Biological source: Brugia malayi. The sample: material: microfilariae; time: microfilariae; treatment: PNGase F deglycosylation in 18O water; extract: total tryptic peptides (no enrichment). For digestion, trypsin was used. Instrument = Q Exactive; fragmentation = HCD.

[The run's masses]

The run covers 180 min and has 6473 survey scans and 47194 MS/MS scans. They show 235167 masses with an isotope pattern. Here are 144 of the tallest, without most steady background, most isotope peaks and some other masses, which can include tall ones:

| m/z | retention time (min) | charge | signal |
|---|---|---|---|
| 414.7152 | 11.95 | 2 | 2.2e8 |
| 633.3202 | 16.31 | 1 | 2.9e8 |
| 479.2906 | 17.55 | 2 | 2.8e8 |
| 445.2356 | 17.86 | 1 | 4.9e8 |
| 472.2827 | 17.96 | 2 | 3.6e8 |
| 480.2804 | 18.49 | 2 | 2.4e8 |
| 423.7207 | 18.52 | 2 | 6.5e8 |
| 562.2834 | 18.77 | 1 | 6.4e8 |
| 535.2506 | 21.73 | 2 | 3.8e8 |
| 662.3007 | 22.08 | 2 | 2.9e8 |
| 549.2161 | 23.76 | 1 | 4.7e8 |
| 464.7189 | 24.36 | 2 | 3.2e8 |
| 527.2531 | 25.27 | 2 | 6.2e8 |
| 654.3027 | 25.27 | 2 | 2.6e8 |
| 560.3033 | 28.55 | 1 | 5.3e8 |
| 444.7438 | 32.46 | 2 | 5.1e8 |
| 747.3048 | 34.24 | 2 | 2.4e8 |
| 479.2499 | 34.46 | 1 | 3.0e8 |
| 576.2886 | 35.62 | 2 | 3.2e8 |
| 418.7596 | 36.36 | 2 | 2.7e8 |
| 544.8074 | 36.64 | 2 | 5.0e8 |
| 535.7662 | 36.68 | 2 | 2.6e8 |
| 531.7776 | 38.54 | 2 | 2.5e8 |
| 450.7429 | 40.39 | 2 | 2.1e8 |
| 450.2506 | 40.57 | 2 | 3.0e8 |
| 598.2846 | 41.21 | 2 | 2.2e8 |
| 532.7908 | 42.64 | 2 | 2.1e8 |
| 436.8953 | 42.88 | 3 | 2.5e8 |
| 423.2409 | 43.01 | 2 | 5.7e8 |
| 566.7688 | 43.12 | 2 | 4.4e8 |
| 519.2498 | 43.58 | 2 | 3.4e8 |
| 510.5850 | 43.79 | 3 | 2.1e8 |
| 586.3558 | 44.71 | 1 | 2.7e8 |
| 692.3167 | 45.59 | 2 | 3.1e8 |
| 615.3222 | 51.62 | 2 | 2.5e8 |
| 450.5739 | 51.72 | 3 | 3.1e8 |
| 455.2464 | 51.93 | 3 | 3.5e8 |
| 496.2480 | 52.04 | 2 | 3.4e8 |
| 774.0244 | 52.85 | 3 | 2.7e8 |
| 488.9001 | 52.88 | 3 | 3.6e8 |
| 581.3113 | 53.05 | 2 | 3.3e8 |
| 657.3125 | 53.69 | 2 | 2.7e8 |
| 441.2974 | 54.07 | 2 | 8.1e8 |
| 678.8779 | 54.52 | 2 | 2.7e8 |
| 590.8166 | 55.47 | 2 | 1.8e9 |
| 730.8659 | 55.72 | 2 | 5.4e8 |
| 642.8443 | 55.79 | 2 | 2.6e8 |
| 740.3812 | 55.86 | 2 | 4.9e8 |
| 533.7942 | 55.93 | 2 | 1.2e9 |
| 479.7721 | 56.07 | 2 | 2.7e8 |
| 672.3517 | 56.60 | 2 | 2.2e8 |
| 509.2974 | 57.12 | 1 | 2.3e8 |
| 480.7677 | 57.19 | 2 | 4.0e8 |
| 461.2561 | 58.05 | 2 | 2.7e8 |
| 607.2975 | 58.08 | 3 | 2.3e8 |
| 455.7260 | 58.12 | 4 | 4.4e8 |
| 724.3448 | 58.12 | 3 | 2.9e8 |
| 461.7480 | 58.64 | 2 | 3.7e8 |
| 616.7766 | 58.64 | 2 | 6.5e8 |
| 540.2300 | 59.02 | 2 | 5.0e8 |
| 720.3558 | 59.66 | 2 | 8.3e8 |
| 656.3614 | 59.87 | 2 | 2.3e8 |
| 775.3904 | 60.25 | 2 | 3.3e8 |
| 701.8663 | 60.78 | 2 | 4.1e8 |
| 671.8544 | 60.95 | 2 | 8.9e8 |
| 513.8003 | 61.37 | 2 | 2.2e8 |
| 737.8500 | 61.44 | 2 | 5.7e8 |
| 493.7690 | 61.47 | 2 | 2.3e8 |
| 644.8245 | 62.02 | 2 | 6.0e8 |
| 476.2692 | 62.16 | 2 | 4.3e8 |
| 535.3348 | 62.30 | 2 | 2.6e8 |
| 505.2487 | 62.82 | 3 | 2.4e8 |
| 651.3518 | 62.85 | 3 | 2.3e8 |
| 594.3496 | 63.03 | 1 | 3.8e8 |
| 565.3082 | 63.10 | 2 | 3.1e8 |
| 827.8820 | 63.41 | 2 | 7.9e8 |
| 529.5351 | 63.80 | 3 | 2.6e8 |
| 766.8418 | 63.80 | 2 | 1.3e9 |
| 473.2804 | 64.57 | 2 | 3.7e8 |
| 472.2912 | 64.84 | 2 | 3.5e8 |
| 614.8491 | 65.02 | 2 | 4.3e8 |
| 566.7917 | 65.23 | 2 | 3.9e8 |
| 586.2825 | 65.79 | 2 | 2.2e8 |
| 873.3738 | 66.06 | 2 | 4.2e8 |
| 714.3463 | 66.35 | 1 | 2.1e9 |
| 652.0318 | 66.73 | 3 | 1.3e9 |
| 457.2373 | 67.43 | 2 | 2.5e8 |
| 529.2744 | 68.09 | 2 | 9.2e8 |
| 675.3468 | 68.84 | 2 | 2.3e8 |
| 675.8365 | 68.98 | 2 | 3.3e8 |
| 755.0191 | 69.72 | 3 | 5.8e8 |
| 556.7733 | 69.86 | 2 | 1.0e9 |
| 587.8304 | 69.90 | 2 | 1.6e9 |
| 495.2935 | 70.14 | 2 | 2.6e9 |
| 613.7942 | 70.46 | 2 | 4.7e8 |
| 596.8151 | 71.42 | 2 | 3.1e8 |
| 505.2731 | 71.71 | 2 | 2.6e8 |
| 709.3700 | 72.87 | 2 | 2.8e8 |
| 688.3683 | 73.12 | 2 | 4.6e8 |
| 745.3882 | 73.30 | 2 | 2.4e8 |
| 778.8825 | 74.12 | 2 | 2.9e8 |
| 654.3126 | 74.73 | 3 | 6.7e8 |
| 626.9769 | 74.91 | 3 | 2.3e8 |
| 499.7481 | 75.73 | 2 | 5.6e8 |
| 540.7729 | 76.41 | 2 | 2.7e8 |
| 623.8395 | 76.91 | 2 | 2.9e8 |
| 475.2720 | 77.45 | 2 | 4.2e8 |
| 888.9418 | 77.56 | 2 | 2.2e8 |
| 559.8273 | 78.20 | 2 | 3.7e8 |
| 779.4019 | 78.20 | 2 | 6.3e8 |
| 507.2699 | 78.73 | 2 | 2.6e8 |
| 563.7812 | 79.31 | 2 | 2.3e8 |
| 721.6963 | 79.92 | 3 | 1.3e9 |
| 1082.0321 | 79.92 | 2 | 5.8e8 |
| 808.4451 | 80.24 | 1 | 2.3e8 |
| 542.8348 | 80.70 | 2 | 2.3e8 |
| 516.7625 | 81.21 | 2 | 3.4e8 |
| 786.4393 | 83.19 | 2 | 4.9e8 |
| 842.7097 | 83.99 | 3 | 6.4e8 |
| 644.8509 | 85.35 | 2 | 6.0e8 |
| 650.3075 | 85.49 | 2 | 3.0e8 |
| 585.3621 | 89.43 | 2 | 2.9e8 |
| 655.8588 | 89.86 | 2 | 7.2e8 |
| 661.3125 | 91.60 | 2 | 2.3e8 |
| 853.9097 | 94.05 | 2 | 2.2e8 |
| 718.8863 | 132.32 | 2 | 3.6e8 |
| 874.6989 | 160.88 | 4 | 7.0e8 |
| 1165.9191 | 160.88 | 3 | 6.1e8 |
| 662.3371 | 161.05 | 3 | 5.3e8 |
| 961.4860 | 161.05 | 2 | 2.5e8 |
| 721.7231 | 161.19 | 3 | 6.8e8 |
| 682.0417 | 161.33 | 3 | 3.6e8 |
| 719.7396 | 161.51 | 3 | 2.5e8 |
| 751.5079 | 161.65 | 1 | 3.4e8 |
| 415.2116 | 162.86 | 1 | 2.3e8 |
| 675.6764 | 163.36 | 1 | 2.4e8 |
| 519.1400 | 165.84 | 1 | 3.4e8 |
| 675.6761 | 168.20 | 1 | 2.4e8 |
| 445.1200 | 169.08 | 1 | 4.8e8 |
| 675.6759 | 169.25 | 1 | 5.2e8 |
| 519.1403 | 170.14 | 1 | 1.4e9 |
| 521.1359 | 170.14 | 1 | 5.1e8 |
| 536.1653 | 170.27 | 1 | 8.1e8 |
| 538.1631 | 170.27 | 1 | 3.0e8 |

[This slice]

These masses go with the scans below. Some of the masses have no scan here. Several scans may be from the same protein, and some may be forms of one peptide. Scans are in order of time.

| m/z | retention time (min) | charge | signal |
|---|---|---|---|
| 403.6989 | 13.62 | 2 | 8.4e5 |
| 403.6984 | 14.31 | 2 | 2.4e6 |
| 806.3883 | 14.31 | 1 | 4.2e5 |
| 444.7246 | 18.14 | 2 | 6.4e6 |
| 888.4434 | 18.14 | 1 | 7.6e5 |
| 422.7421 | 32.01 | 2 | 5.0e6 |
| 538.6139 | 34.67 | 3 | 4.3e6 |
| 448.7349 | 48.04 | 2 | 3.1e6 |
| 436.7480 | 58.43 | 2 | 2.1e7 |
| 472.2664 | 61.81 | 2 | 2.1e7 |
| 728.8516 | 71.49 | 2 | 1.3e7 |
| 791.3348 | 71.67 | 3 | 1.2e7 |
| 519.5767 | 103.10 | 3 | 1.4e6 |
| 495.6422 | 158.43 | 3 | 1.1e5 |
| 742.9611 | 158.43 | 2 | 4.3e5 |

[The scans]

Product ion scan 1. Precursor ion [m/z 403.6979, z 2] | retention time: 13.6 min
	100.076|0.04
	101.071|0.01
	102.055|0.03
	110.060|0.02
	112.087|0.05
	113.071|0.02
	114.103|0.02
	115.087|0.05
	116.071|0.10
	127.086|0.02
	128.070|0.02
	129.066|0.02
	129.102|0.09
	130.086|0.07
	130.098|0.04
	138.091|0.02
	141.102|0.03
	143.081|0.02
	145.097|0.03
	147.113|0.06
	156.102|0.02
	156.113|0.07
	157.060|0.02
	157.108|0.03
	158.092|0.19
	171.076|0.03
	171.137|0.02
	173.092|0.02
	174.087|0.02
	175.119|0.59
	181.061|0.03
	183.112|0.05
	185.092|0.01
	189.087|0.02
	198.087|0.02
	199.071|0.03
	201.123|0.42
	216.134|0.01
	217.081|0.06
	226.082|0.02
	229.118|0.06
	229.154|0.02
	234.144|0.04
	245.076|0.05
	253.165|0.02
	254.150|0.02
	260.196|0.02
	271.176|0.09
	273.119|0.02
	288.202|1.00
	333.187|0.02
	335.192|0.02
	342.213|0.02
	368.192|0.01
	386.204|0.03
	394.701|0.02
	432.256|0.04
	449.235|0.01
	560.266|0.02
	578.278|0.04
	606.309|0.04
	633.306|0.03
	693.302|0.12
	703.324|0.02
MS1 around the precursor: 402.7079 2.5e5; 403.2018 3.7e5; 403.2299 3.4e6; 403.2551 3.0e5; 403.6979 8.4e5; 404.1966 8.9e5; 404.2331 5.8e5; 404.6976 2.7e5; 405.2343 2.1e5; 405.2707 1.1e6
Leading candidate: IDENTSK
Reliability: 99%
From: Succinate dehydrogenase [ubiquinone] iron-sulfur subunit, mitochondrial (Bma-sdhb-1, A0A1P6BM73)
Fragment annotation:
102.06  immonium E
129.10  y1-H2O
130.09  y1-NH3
147.11  y1
201.12  a2
216.13  y2-H2O
229.12  b2
234.14  y2
335.19  y3
449.24  y4
560.27  y5-H2O
578.28  y5
693.30  y6

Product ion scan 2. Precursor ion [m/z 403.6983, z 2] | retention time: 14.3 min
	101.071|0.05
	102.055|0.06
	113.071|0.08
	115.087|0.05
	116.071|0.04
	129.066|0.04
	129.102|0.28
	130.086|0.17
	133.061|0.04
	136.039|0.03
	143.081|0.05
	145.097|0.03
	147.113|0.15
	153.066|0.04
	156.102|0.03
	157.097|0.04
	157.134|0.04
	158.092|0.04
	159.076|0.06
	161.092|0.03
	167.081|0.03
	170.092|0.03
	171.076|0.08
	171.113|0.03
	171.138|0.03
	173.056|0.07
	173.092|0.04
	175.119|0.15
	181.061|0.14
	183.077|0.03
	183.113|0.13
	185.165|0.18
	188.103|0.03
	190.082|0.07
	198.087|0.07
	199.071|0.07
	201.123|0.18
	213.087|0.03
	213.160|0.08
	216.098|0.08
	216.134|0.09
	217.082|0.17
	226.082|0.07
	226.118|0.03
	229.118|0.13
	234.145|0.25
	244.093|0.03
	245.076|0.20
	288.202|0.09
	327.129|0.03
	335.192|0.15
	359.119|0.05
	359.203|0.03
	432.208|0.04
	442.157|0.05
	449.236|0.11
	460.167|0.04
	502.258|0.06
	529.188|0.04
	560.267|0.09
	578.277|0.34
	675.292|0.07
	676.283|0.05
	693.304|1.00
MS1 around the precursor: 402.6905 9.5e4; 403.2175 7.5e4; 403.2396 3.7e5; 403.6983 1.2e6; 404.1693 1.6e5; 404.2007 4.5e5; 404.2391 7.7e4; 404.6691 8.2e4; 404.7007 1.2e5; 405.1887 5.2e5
Same precursor as scan 1. The peaks in common include scan 1's b2, y1, y2, y3, y4, y5 and y6.
Leading candidate: IDENTSK
Reliability: 99%
From: Succinate dehydrogenase [ubiquinone] iron-sulfur subunit, mitochondrial (Bma-sdhb-1, A0A1P6BM73)
Fragment annotation:
102.06  immonium E
129.10  y1-H2O
130.09  y1-NH3
147.11  y1
188.10  int. NT-CO
198.09  int. NT-H2O
201.12  a2
216.10  int. NT
216.13  y2-H2O
217.08  int. DE-CO
226.08  int. EN-H2O
229.12  b2
234.15  y2
244.09  int. EN
245.08  int. DE
335.19  y3
359.12  int. DEN
432.21  y4-NH3
449.24  y4
460.17  int. DENT
560.27  y5-H2O
578.28  y5
675.29  y6-H2O
676.28  y6-NH3
693.30  y6

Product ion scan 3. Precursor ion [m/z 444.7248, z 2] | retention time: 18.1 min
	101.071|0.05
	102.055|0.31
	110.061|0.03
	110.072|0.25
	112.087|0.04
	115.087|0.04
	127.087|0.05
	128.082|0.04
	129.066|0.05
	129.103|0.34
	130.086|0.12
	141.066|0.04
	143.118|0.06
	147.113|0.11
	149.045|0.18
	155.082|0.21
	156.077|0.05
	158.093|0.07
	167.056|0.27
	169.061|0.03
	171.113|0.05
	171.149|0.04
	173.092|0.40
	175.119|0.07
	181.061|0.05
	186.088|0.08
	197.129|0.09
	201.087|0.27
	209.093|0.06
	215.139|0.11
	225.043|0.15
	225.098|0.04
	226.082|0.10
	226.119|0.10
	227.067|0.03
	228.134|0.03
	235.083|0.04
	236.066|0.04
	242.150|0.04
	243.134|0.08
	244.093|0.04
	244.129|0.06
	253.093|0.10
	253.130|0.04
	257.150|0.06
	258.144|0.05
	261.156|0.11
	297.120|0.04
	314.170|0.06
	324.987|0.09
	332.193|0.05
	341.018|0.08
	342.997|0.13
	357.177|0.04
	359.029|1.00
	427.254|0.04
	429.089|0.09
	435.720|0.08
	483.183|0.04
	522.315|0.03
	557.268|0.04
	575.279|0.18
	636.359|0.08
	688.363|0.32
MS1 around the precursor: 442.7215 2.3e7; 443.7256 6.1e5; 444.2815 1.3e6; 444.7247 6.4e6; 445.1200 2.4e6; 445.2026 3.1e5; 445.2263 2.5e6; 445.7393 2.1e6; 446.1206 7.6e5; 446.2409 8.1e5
Leading candidate: AEIENANK
Reliability: 98%
From: Alpha-tubulin N-acetyltransferase (Bm6206, A0A4E9F073)
Fragment annotation:
102.06  immonium E
129.10  y1-H2O
130.09  y1-NH3
147.11  y1
173.09  a2
201.09  b2
244.13  y2-NH3
261.16  y2
314.17  b3
332.19  y3
357.18  int. IEN
435.72  prec-H2O^2
557.27  y5-H2O
575.28  y5
688.36  y6

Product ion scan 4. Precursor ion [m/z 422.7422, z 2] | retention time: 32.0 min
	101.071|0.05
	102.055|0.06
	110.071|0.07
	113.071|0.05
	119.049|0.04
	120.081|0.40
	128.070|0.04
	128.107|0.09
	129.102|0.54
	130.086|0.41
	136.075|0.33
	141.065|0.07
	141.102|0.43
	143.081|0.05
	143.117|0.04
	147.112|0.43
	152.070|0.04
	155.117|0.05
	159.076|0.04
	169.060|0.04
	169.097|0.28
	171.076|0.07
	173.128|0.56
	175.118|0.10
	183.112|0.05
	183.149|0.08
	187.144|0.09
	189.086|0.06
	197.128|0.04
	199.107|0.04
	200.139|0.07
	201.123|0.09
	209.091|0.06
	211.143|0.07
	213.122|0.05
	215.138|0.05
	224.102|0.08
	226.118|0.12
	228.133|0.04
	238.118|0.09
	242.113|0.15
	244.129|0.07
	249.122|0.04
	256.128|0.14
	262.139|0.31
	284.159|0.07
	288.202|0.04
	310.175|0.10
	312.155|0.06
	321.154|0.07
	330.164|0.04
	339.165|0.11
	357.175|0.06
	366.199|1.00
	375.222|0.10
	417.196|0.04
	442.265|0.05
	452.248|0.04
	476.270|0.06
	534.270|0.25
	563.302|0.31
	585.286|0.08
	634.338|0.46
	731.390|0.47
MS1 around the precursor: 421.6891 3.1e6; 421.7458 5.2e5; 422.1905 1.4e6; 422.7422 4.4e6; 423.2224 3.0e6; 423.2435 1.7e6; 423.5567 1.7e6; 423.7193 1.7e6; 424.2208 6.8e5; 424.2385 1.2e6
Leading candidate: IPASTLDK
Reliability: 99%
From: Vacuolar proton pump subunit B (Bma-vha-12, A0A0K0IZ72)
Fragment annotation:
129.10  y1-H2O
130.09  y1-NH3
141.07  int. AS-H2O
141.10  int. PA-CO
147.11  y1
159.08  int. AS
169.10  int. PA
171.08  int. ST-H2O
183.15  a2
187.14  int. TL-CO
189.09  int. ST
197.13  int. TL-H2O
211.14  b2
215.14  int. TL
238.12  int. PAS-H2O
244.13  y2-H2O
256.13  int. PAS
262.14  y2
312.16  int. TLD-H2O
330.16  int. TLD
357.18  int. PAST
366.20  y7^2
375.22  y3
417.20  int. STLD
452.25  b5-H2O
476.27  y4
563.30  y5
585.29  int. PASTLD
634.34  y6
731.39  y7

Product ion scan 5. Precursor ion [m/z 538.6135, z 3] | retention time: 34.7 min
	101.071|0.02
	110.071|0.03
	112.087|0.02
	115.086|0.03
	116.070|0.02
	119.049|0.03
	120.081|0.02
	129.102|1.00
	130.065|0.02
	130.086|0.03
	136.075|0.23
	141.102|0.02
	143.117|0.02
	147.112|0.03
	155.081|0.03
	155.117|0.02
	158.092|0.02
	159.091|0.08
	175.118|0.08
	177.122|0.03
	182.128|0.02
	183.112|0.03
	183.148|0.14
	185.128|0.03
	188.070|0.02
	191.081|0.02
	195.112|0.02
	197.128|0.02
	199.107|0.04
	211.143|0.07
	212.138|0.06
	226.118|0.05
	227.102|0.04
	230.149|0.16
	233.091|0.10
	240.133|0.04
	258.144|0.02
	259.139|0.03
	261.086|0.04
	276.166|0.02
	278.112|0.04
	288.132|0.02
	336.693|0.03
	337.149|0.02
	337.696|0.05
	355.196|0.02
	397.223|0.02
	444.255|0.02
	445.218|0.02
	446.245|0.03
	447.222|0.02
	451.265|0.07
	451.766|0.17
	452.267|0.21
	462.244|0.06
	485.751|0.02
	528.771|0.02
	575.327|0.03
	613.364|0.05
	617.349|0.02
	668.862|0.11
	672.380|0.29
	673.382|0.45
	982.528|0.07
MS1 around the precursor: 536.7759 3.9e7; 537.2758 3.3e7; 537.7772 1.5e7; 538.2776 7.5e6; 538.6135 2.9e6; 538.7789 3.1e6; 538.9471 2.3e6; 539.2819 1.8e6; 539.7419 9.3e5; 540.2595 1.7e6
Leading candidate: YNPEKPGSQPQLQK
Reliability: 90%
From: Succinate dehydrogenase [ubiquinone] iron-sulfur subunit, mitochondrial (Bma-sdhb-1, A0A1P6BM73)
Fragment annotation:
101.07  immonium Q
129.10  y1-H2O
130.09  y1-NH3
136.08  immonium Y
147.11  y1
258.14  y2-NH3
261.09  b2-NH3
278.11  b2
446.25  y12^3
613.36  y5
668.86  y12^2
982.53  y9

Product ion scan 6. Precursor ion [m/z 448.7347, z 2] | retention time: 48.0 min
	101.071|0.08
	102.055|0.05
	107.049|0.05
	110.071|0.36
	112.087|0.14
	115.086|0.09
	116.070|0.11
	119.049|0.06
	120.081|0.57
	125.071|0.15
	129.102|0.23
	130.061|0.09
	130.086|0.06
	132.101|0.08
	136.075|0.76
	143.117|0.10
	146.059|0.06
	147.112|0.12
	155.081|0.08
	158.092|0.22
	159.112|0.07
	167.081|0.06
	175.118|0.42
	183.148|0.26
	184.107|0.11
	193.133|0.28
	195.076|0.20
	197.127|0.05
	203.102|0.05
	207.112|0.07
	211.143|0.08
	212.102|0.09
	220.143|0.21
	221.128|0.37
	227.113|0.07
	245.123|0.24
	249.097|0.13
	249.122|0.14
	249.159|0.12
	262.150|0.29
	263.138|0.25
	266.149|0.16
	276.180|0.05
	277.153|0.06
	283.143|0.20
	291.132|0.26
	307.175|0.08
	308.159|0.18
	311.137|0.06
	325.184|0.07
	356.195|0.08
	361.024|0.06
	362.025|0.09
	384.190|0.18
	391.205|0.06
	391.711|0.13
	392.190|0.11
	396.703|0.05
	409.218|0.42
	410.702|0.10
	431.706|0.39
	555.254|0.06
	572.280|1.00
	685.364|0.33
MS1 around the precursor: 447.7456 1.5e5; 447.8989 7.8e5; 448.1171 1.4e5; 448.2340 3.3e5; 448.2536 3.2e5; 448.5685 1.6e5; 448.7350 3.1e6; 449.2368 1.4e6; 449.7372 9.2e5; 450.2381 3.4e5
Leading candidate: NPLYFSR
Reliability: 99%
From: Bm4292 (Bm4292, A0A0K0JE06)
Fragment annotation:
112.09  immonium R-NH3
120.08  immonium F
136.08  immonium Y
158.09  y1-NH3
175.12  y1
183.15  int. PL-CO
184.11  a2
195.08  b2-NH3
211.14  int. PL
212.10  b2
245.12  y2-NH3
249.16  int. LY-CO
262.15  y2
277.15  int. LY
283.14  int. YF-CO
307.18  b3-H2O
308.16  b3-NH3
311.14  int. YF
325.18  b3
391.21  y3-H2O
391.71  y6^2
392.19  y3-NH3
409.22  y3
555.25  y4-NH3
572.28  y4
685.36  y5

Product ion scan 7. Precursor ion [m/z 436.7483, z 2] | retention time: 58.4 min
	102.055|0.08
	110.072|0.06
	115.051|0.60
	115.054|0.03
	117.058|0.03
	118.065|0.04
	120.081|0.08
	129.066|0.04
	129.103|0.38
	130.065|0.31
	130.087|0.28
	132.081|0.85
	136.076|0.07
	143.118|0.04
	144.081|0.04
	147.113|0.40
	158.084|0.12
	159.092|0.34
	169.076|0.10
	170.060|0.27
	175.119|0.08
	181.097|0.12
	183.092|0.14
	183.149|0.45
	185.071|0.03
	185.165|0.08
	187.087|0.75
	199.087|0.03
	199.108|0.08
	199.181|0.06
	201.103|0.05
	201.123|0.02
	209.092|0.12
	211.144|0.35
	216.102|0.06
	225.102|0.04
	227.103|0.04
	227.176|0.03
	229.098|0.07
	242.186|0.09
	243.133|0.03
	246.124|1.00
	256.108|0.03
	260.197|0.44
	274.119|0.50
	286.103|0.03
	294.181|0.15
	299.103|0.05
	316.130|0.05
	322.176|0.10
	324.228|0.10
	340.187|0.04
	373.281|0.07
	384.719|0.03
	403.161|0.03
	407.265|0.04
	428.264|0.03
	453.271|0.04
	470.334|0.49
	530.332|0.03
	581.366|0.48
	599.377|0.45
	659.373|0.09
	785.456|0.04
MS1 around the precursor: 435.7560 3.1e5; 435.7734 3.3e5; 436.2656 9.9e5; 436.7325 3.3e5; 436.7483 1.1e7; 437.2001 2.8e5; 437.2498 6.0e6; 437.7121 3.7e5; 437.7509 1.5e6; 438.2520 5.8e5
Leading candidate: SWEPILK
Reliability: 99%
From: Bm4292 (Bm4292, A0A0K0JE06)
Fragment annotation:
102.06  immonium E
129.10  y1-H2O
130.09  y1-NH3
147.11  y1
159.09  immonium W
183.15  int. PI-CO
199.11  int. EP-CO
199.18  int. IL-CO
209.09  int. EP-H2O
211.14  int. PI
227.10  int. EP
227.18  int. IL
242.19  y2-H2O
246.12  a2
256.11  b2-H2O
260.20  y2
274.12  b2
316.13  int. WE
322.18  int. EPI-H2O
324.23  int. PIL
340.19  int. EPI
373.28  y3
384.72  y6-NH3^2
403.16  b3
453.27  int. EPIL
470.33  y4
581.37  y5-H2O
599.38  y5
785.46  y6

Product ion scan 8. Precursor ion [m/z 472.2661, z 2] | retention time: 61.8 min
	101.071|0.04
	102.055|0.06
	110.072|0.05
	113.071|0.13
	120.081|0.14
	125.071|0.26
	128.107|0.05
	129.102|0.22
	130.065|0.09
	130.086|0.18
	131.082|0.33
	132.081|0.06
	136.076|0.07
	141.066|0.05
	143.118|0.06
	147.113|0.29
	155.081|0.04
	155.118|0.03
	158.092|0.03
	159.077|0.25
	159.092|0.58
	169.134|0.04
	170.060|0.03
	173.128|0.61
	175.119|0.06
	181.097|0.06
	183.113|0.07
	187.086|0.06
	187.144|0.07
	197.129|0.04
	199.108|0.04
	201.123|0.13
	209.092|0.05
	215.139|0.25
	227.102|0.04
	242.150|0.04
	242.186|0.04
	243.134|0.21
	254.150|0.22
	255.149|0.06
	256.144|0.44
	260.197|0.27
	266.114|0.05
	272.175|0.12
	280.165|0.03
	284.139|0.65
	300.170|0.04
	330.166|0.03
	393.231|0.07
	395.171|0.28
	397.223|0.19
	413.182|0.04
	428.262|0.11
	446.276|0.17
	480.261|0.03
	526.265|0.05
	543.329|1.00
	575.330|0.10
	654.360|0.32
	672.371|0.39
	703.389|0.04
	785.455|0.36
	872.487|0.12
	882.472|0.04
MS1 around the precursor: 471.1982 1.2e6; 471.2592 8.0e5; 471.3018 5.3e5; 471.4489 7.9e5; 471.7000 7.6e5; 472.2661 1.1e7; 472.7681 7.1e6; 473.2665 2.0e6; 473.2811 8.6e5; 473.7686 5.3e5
Leading candidate: ASIEPWLK
Reliability: 99%
From: Succinate dehydrogenase [ubiquinone] iron-sulfur subunit, mitochondrial (Bma-sdhb-1, A0A1P6BM73)
Fragment annotation:
102.06  immonium E
129.10  y1-H2O
130.09  y1-NH3
131.08  a2
141.07  b2-H2O
147.11  y1
159.08  b2
159.09  immonium W
173.13  int. SI-CO
183.11  int. SI-H2O
199.11  int. EP-CO
201.12  int. SI
209.09  int. EP-H2O
215.14  int. IE-CO
227.10  int. EP
242.19  y2-H2O
243.13  int. IE
254.15  b3-H2O
256.14  int. PW-CO
260.20  y2
272.18  int. WL-CO
284.14  int. PW
300.17  int. WL
330.17  int. SIE
393.23  y6^2
395.17  int. EPW-H2O
397.22  int. PWL
413.18  int. EPW
428.26  y3-H2O
446.28  y3
526.27  int. IEPW
543.33  y4
654.36  y5-H2O
672.37  y5
785.46  y6
872.49  y7

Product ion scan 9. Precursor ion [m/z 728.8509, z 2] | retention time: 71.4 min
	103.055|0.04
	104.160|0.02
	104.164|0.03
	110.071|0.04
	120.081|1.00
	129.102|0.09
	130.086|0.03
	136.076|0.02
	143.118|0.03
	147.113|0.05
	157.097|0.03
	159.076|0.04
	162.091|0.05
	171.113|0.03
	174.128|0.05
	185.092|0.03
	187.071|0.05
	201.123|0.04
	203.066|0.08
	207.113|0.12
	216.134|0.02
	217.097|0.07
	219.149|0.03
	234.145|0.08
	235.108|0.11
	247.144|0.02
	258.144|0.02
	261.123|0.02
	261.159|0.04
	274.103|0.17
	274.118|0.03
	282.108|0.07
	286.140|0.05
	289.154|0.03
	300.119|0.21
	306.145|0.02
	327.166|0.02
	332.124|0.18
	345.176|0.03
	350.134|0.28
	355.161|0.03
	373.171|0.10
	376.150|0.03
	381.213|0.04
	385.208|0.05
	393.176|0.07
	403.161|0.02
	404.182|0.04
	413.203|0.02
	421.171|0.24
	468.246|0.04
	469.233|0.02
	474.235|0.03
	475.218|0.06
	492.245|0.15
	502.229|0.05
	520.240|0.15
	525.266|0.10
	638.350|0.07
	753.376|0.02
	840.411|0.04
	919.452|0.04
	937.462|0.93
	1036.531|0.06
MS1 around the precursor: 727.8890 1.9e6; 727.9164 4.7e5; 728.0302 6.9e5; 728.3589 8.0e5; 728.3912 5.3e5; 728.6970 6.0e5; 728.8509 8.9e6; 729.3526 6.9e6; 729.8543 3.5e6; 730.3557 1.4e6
Leading candidate: FSDAVPSDIGSFSK
Reliability: 99%
From: Bm4292 (Bm4292, A0A0K0JE06)
Fragment annotation:
120.08  immonium F
129.10  y1-H2O
130.09  y1-NH3
143.12  int. AV-CO
147.11  y1
157.10  int. PS-CO
159.08  int. DA-CO
171.11  int. AV
185.09  int. PS
187.07  int. DA
203.07  int. SD
207.11  a2
216.13  y2-H2O
217.10  b2-H2O
234.15  y2
235.11  b2
258.14  int. IGS
274.10  int. SDA
282.11  int. PSD-H2O
286.14  int. DAV
300.12  int. PSD
332.12  b3-H2O
350.13  b3
373.17  int. SDAV
381.21  y3
393.18  a4
403.16  b4-H2O
413.20  int. PSDI
421.17  b4
468.25  y4
469.23  y9^2
492.25  a5
502.23  b5-H2O
520.24  b5
525.27  y5
638.35  y6
753.38  y7
840.41  y8
919.45  y9-H2O
937.46  y9
1036.53  y10

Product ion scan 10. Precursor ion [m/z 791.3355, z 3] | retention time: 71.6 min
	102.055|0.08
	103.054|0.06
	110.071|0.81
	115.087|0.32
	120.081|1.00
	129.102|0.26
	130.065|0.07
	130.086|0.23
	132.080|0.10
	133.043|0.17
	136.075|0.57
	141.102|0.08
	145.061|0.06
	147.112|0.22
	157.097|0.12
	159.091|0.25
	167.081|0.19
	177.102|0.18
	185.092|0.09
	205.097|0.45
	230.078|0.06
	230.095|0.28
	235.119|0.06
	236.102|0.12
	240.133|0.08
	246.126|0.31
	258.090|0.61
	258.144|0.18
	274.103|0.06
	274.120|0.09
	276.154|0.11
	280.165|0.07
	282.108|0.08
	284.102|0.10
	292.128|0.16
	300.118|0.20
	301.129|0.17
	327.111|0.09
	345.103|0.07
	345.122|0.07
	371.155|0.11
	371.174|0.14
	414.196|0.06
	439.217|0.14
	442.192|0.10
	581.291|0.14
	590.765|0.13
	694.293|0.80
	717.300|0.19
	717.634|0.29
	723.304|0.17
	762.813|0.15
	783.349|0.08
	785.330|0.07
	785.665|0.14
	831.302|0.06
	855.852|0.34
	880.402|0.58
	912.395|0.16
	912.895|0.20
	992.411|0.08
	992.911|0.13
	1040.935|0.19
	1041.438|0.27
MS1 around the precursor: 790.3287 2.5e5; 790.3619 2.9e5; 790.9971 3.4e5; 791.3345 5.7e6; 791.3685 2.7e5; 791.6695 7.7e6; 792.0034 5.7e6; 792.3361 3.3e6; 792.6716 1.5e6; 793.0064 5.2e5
Leading candidate: FGSPC[Carbamidomethyl]IWNDDYHPSDAAYEK
Reliability: 99%
From: Bm4292 (Bm4292, A0A0K0JE06)
Fragment annotation:
102.06  immonium E
110.07  immonium H
120.08  immonium F
129.10  y1-H2O
130.09  y1-NH3
133.04  immonium C(cam)
136.08  immonium Y
145.06  int. GS
147.11  y1
157.10  int. SP-CO
159.09  immonium W
167.08  int. SP-H2O
177.10  a2
185.09  int. SP
205.10  b2
230.08  int. ND
230.10  int. PC[Carbamidomethyl]-CO
235.12  int. HP
258.09  int. PC[Carbamidomethyl]
258.14  y2-H2O
274.10  int. SDA
274.12  b3-H2O
276.15  y2
282.11  int. PSD-H2O
292.13  b3
300.12  int. PSD
301.13  int. WN
327.11  int. SPC[Carbamidomethyl]-H2O
345.10  int. NDD
345.12  int. SPC[Carbamidomethyl]
371.16  int. PSDA
371.17  b4-H2O
439.22  y3
442.19  int. PSDAA
581.29  y5
590.77  y10^2
694.29  y17^3
723.30  y18^3
762.81  y13^2
783.35  y7
785.33  prec-H2O^3
785.67  prec-NH3^3
855.85  y14^2
880.40  y8
912.40  y15^2
912.90  y15^2 iso1
992.41  y16^2
992.91  y16^2 iso1
1040.94  y17^2
1041.44  y17^2 iso1

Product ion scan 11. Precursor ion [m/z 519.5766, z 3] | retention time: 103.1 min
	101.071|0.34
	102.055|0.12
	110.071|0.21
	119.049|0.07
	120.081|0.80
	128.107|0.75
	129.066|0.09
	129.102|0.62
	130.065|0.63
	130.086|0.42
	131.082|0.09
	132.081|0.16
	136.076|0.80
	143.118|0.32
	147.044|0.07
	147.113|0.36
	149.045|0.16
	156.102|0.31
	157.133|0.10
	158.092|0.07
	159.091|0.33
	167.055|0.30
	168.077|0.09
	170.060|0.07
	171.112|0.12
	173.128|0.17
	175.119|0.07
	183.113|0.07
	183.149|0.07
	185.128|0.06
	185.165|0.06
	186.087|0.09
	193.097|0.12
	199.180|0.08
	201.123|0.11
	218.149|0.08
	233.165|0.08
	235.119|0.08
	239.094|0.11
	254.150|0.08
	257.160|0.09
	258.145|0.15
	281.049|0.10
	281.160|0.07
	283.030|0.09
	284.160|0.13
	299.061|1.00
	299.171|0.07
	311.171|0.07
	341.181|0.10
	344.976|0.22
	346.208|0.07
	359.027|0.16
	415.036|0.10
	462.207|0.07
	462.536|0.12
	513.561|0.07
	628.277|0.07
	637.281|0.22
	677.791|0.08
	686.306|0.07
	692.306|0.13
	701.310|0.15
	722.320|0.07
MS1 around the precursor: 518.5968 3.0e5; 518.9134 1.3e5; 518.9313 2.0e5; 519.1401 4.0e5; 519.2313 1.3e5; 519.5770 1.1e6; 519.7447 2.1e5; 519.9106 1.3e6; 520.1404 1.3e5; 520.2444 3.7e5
Leading candidate: no reliable match

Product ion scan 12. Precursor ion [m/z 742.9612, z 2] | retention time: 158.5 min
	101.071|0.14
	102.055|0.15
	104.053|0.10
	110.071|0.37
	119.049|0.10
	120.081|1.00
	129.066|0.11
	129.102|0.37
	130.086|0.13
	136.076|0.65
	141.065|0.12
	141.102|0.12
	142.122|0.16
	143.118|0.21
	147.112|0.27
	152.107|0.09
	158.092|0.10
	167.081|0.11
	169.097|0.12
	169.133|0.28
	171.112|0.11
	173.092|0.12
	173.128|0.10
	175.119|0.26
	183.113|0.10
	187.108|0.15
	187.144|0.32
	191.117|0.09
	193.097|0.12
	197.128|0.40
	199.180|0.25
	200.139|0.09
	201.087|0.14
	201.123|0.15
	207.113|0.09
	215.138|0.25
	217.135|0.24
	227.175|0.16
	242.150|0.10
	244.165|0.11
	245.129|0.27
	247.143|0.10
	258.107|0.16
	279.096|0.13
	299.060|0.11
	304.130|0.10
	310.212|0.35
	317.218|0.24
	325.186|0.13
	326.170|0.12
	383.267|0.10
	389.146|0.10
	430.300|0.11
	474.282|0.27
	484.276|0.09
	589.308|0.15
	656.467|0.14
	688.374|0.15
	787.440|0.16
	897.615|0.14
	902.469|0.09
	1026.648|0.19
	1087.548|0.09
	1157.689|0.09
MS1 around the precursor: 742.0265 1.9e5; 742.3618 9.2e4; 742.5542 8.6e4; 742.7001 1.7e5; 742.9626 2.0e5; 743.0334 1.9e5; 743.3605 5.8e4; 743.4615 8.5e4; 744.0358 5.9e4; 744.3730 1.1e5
Leading candidate: LTLMEQILLLGLK
Reliability: 99%
From: Bm6623 (Bm6623, A0A0K0JNX9)
Fragment annotation:
101.07  immonium Q
102.06  immonium E
104.05  immonium M
129.10  y1-H2O
130.09  y1-NH3
147.11  y1
187.14  a2
197.13  b2-H2O
215.14  b2
310.21  b3-H2O
317.22  y3
389.15  int. MEQ
430.30  y4
484.28  int. EQIL
656.47  y6
897.62  y8
1026.65  y9
1157.69  y10

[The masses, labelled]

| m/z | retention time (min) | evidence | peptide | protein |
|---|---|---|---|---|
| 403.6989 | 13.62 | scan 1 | IDENTSK | Bma-sdhb-1 |
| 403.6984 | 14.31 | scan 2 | IDENTSK | Bma-sdhb-1 |
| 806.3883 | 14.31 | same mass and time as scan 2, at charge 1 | IDENTSK | Bma-sdhb-1 |
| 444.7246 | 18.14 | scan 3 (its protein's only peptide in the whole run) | AEIENANK | Alpha-tubulin N-acetyltransferase (A0A4E9F073) (rests on one peptide) |
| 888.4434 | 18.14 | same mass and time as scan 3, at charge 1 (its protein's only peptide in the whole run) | AEIENANK | Alpha-tubulin N-acetyltransferase (A0A4E9F073) (rests on one peptide) |
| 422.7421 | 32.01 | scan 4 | IPASTLDK | Bma-vha-12 |
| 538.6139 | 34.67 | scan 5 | YNPEKPGSQPQLQK | Bma-sdhb-1 |
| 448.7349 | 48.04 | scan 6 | NPLYFSR | Bm4292 (A0A0K0JE06) |
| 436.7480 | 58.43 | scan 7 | SWEPILK | Bm4292 (A0A0K0JE06) |
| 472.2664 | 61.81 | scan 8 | ASIEPWLK | Bma-sdhb-1 |
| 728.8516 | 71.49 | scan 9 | FSDAVPSDIGSFSK | Bm4292 (A0A0K0JE06) |
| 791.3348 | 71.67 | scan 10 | FGSPC[Carbamidomethyl]IWNDDYHPSDAAYEK | Bm4292 (A0A0K0JE06) |
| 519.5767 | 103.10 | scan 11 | unassigned | - |
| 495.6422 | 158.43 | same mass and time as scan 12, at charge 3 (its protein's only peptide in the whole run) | LTLMEQILLLGLK | Bm6623 (A0A0K0JNX9) (rests on one peptide) |
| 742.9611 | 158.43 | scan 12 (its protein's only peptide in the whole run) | LTLMEQILLLGLK | Bm6623 (A0A0K0JNX9) (rests on one peptide) |

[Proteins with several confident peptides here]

- Scans 1, 2, 5 and 8: 3 peptides of Succinate dehydrogenase [ubiquinone] iron-sulfur subunit, mitochondrial (Bma-sdhb-1, A0A1P6BM73). These scans cover residues 40-53, 110-116 and 144-151 of its 279 residues.
- Scans 6, 7, 9 and 10: 4 peptides of Bm4292 (Bm4292, A0A0K0JE06). These scans cover residues 62-68, 77-110 and 195-201 of its 300 residues.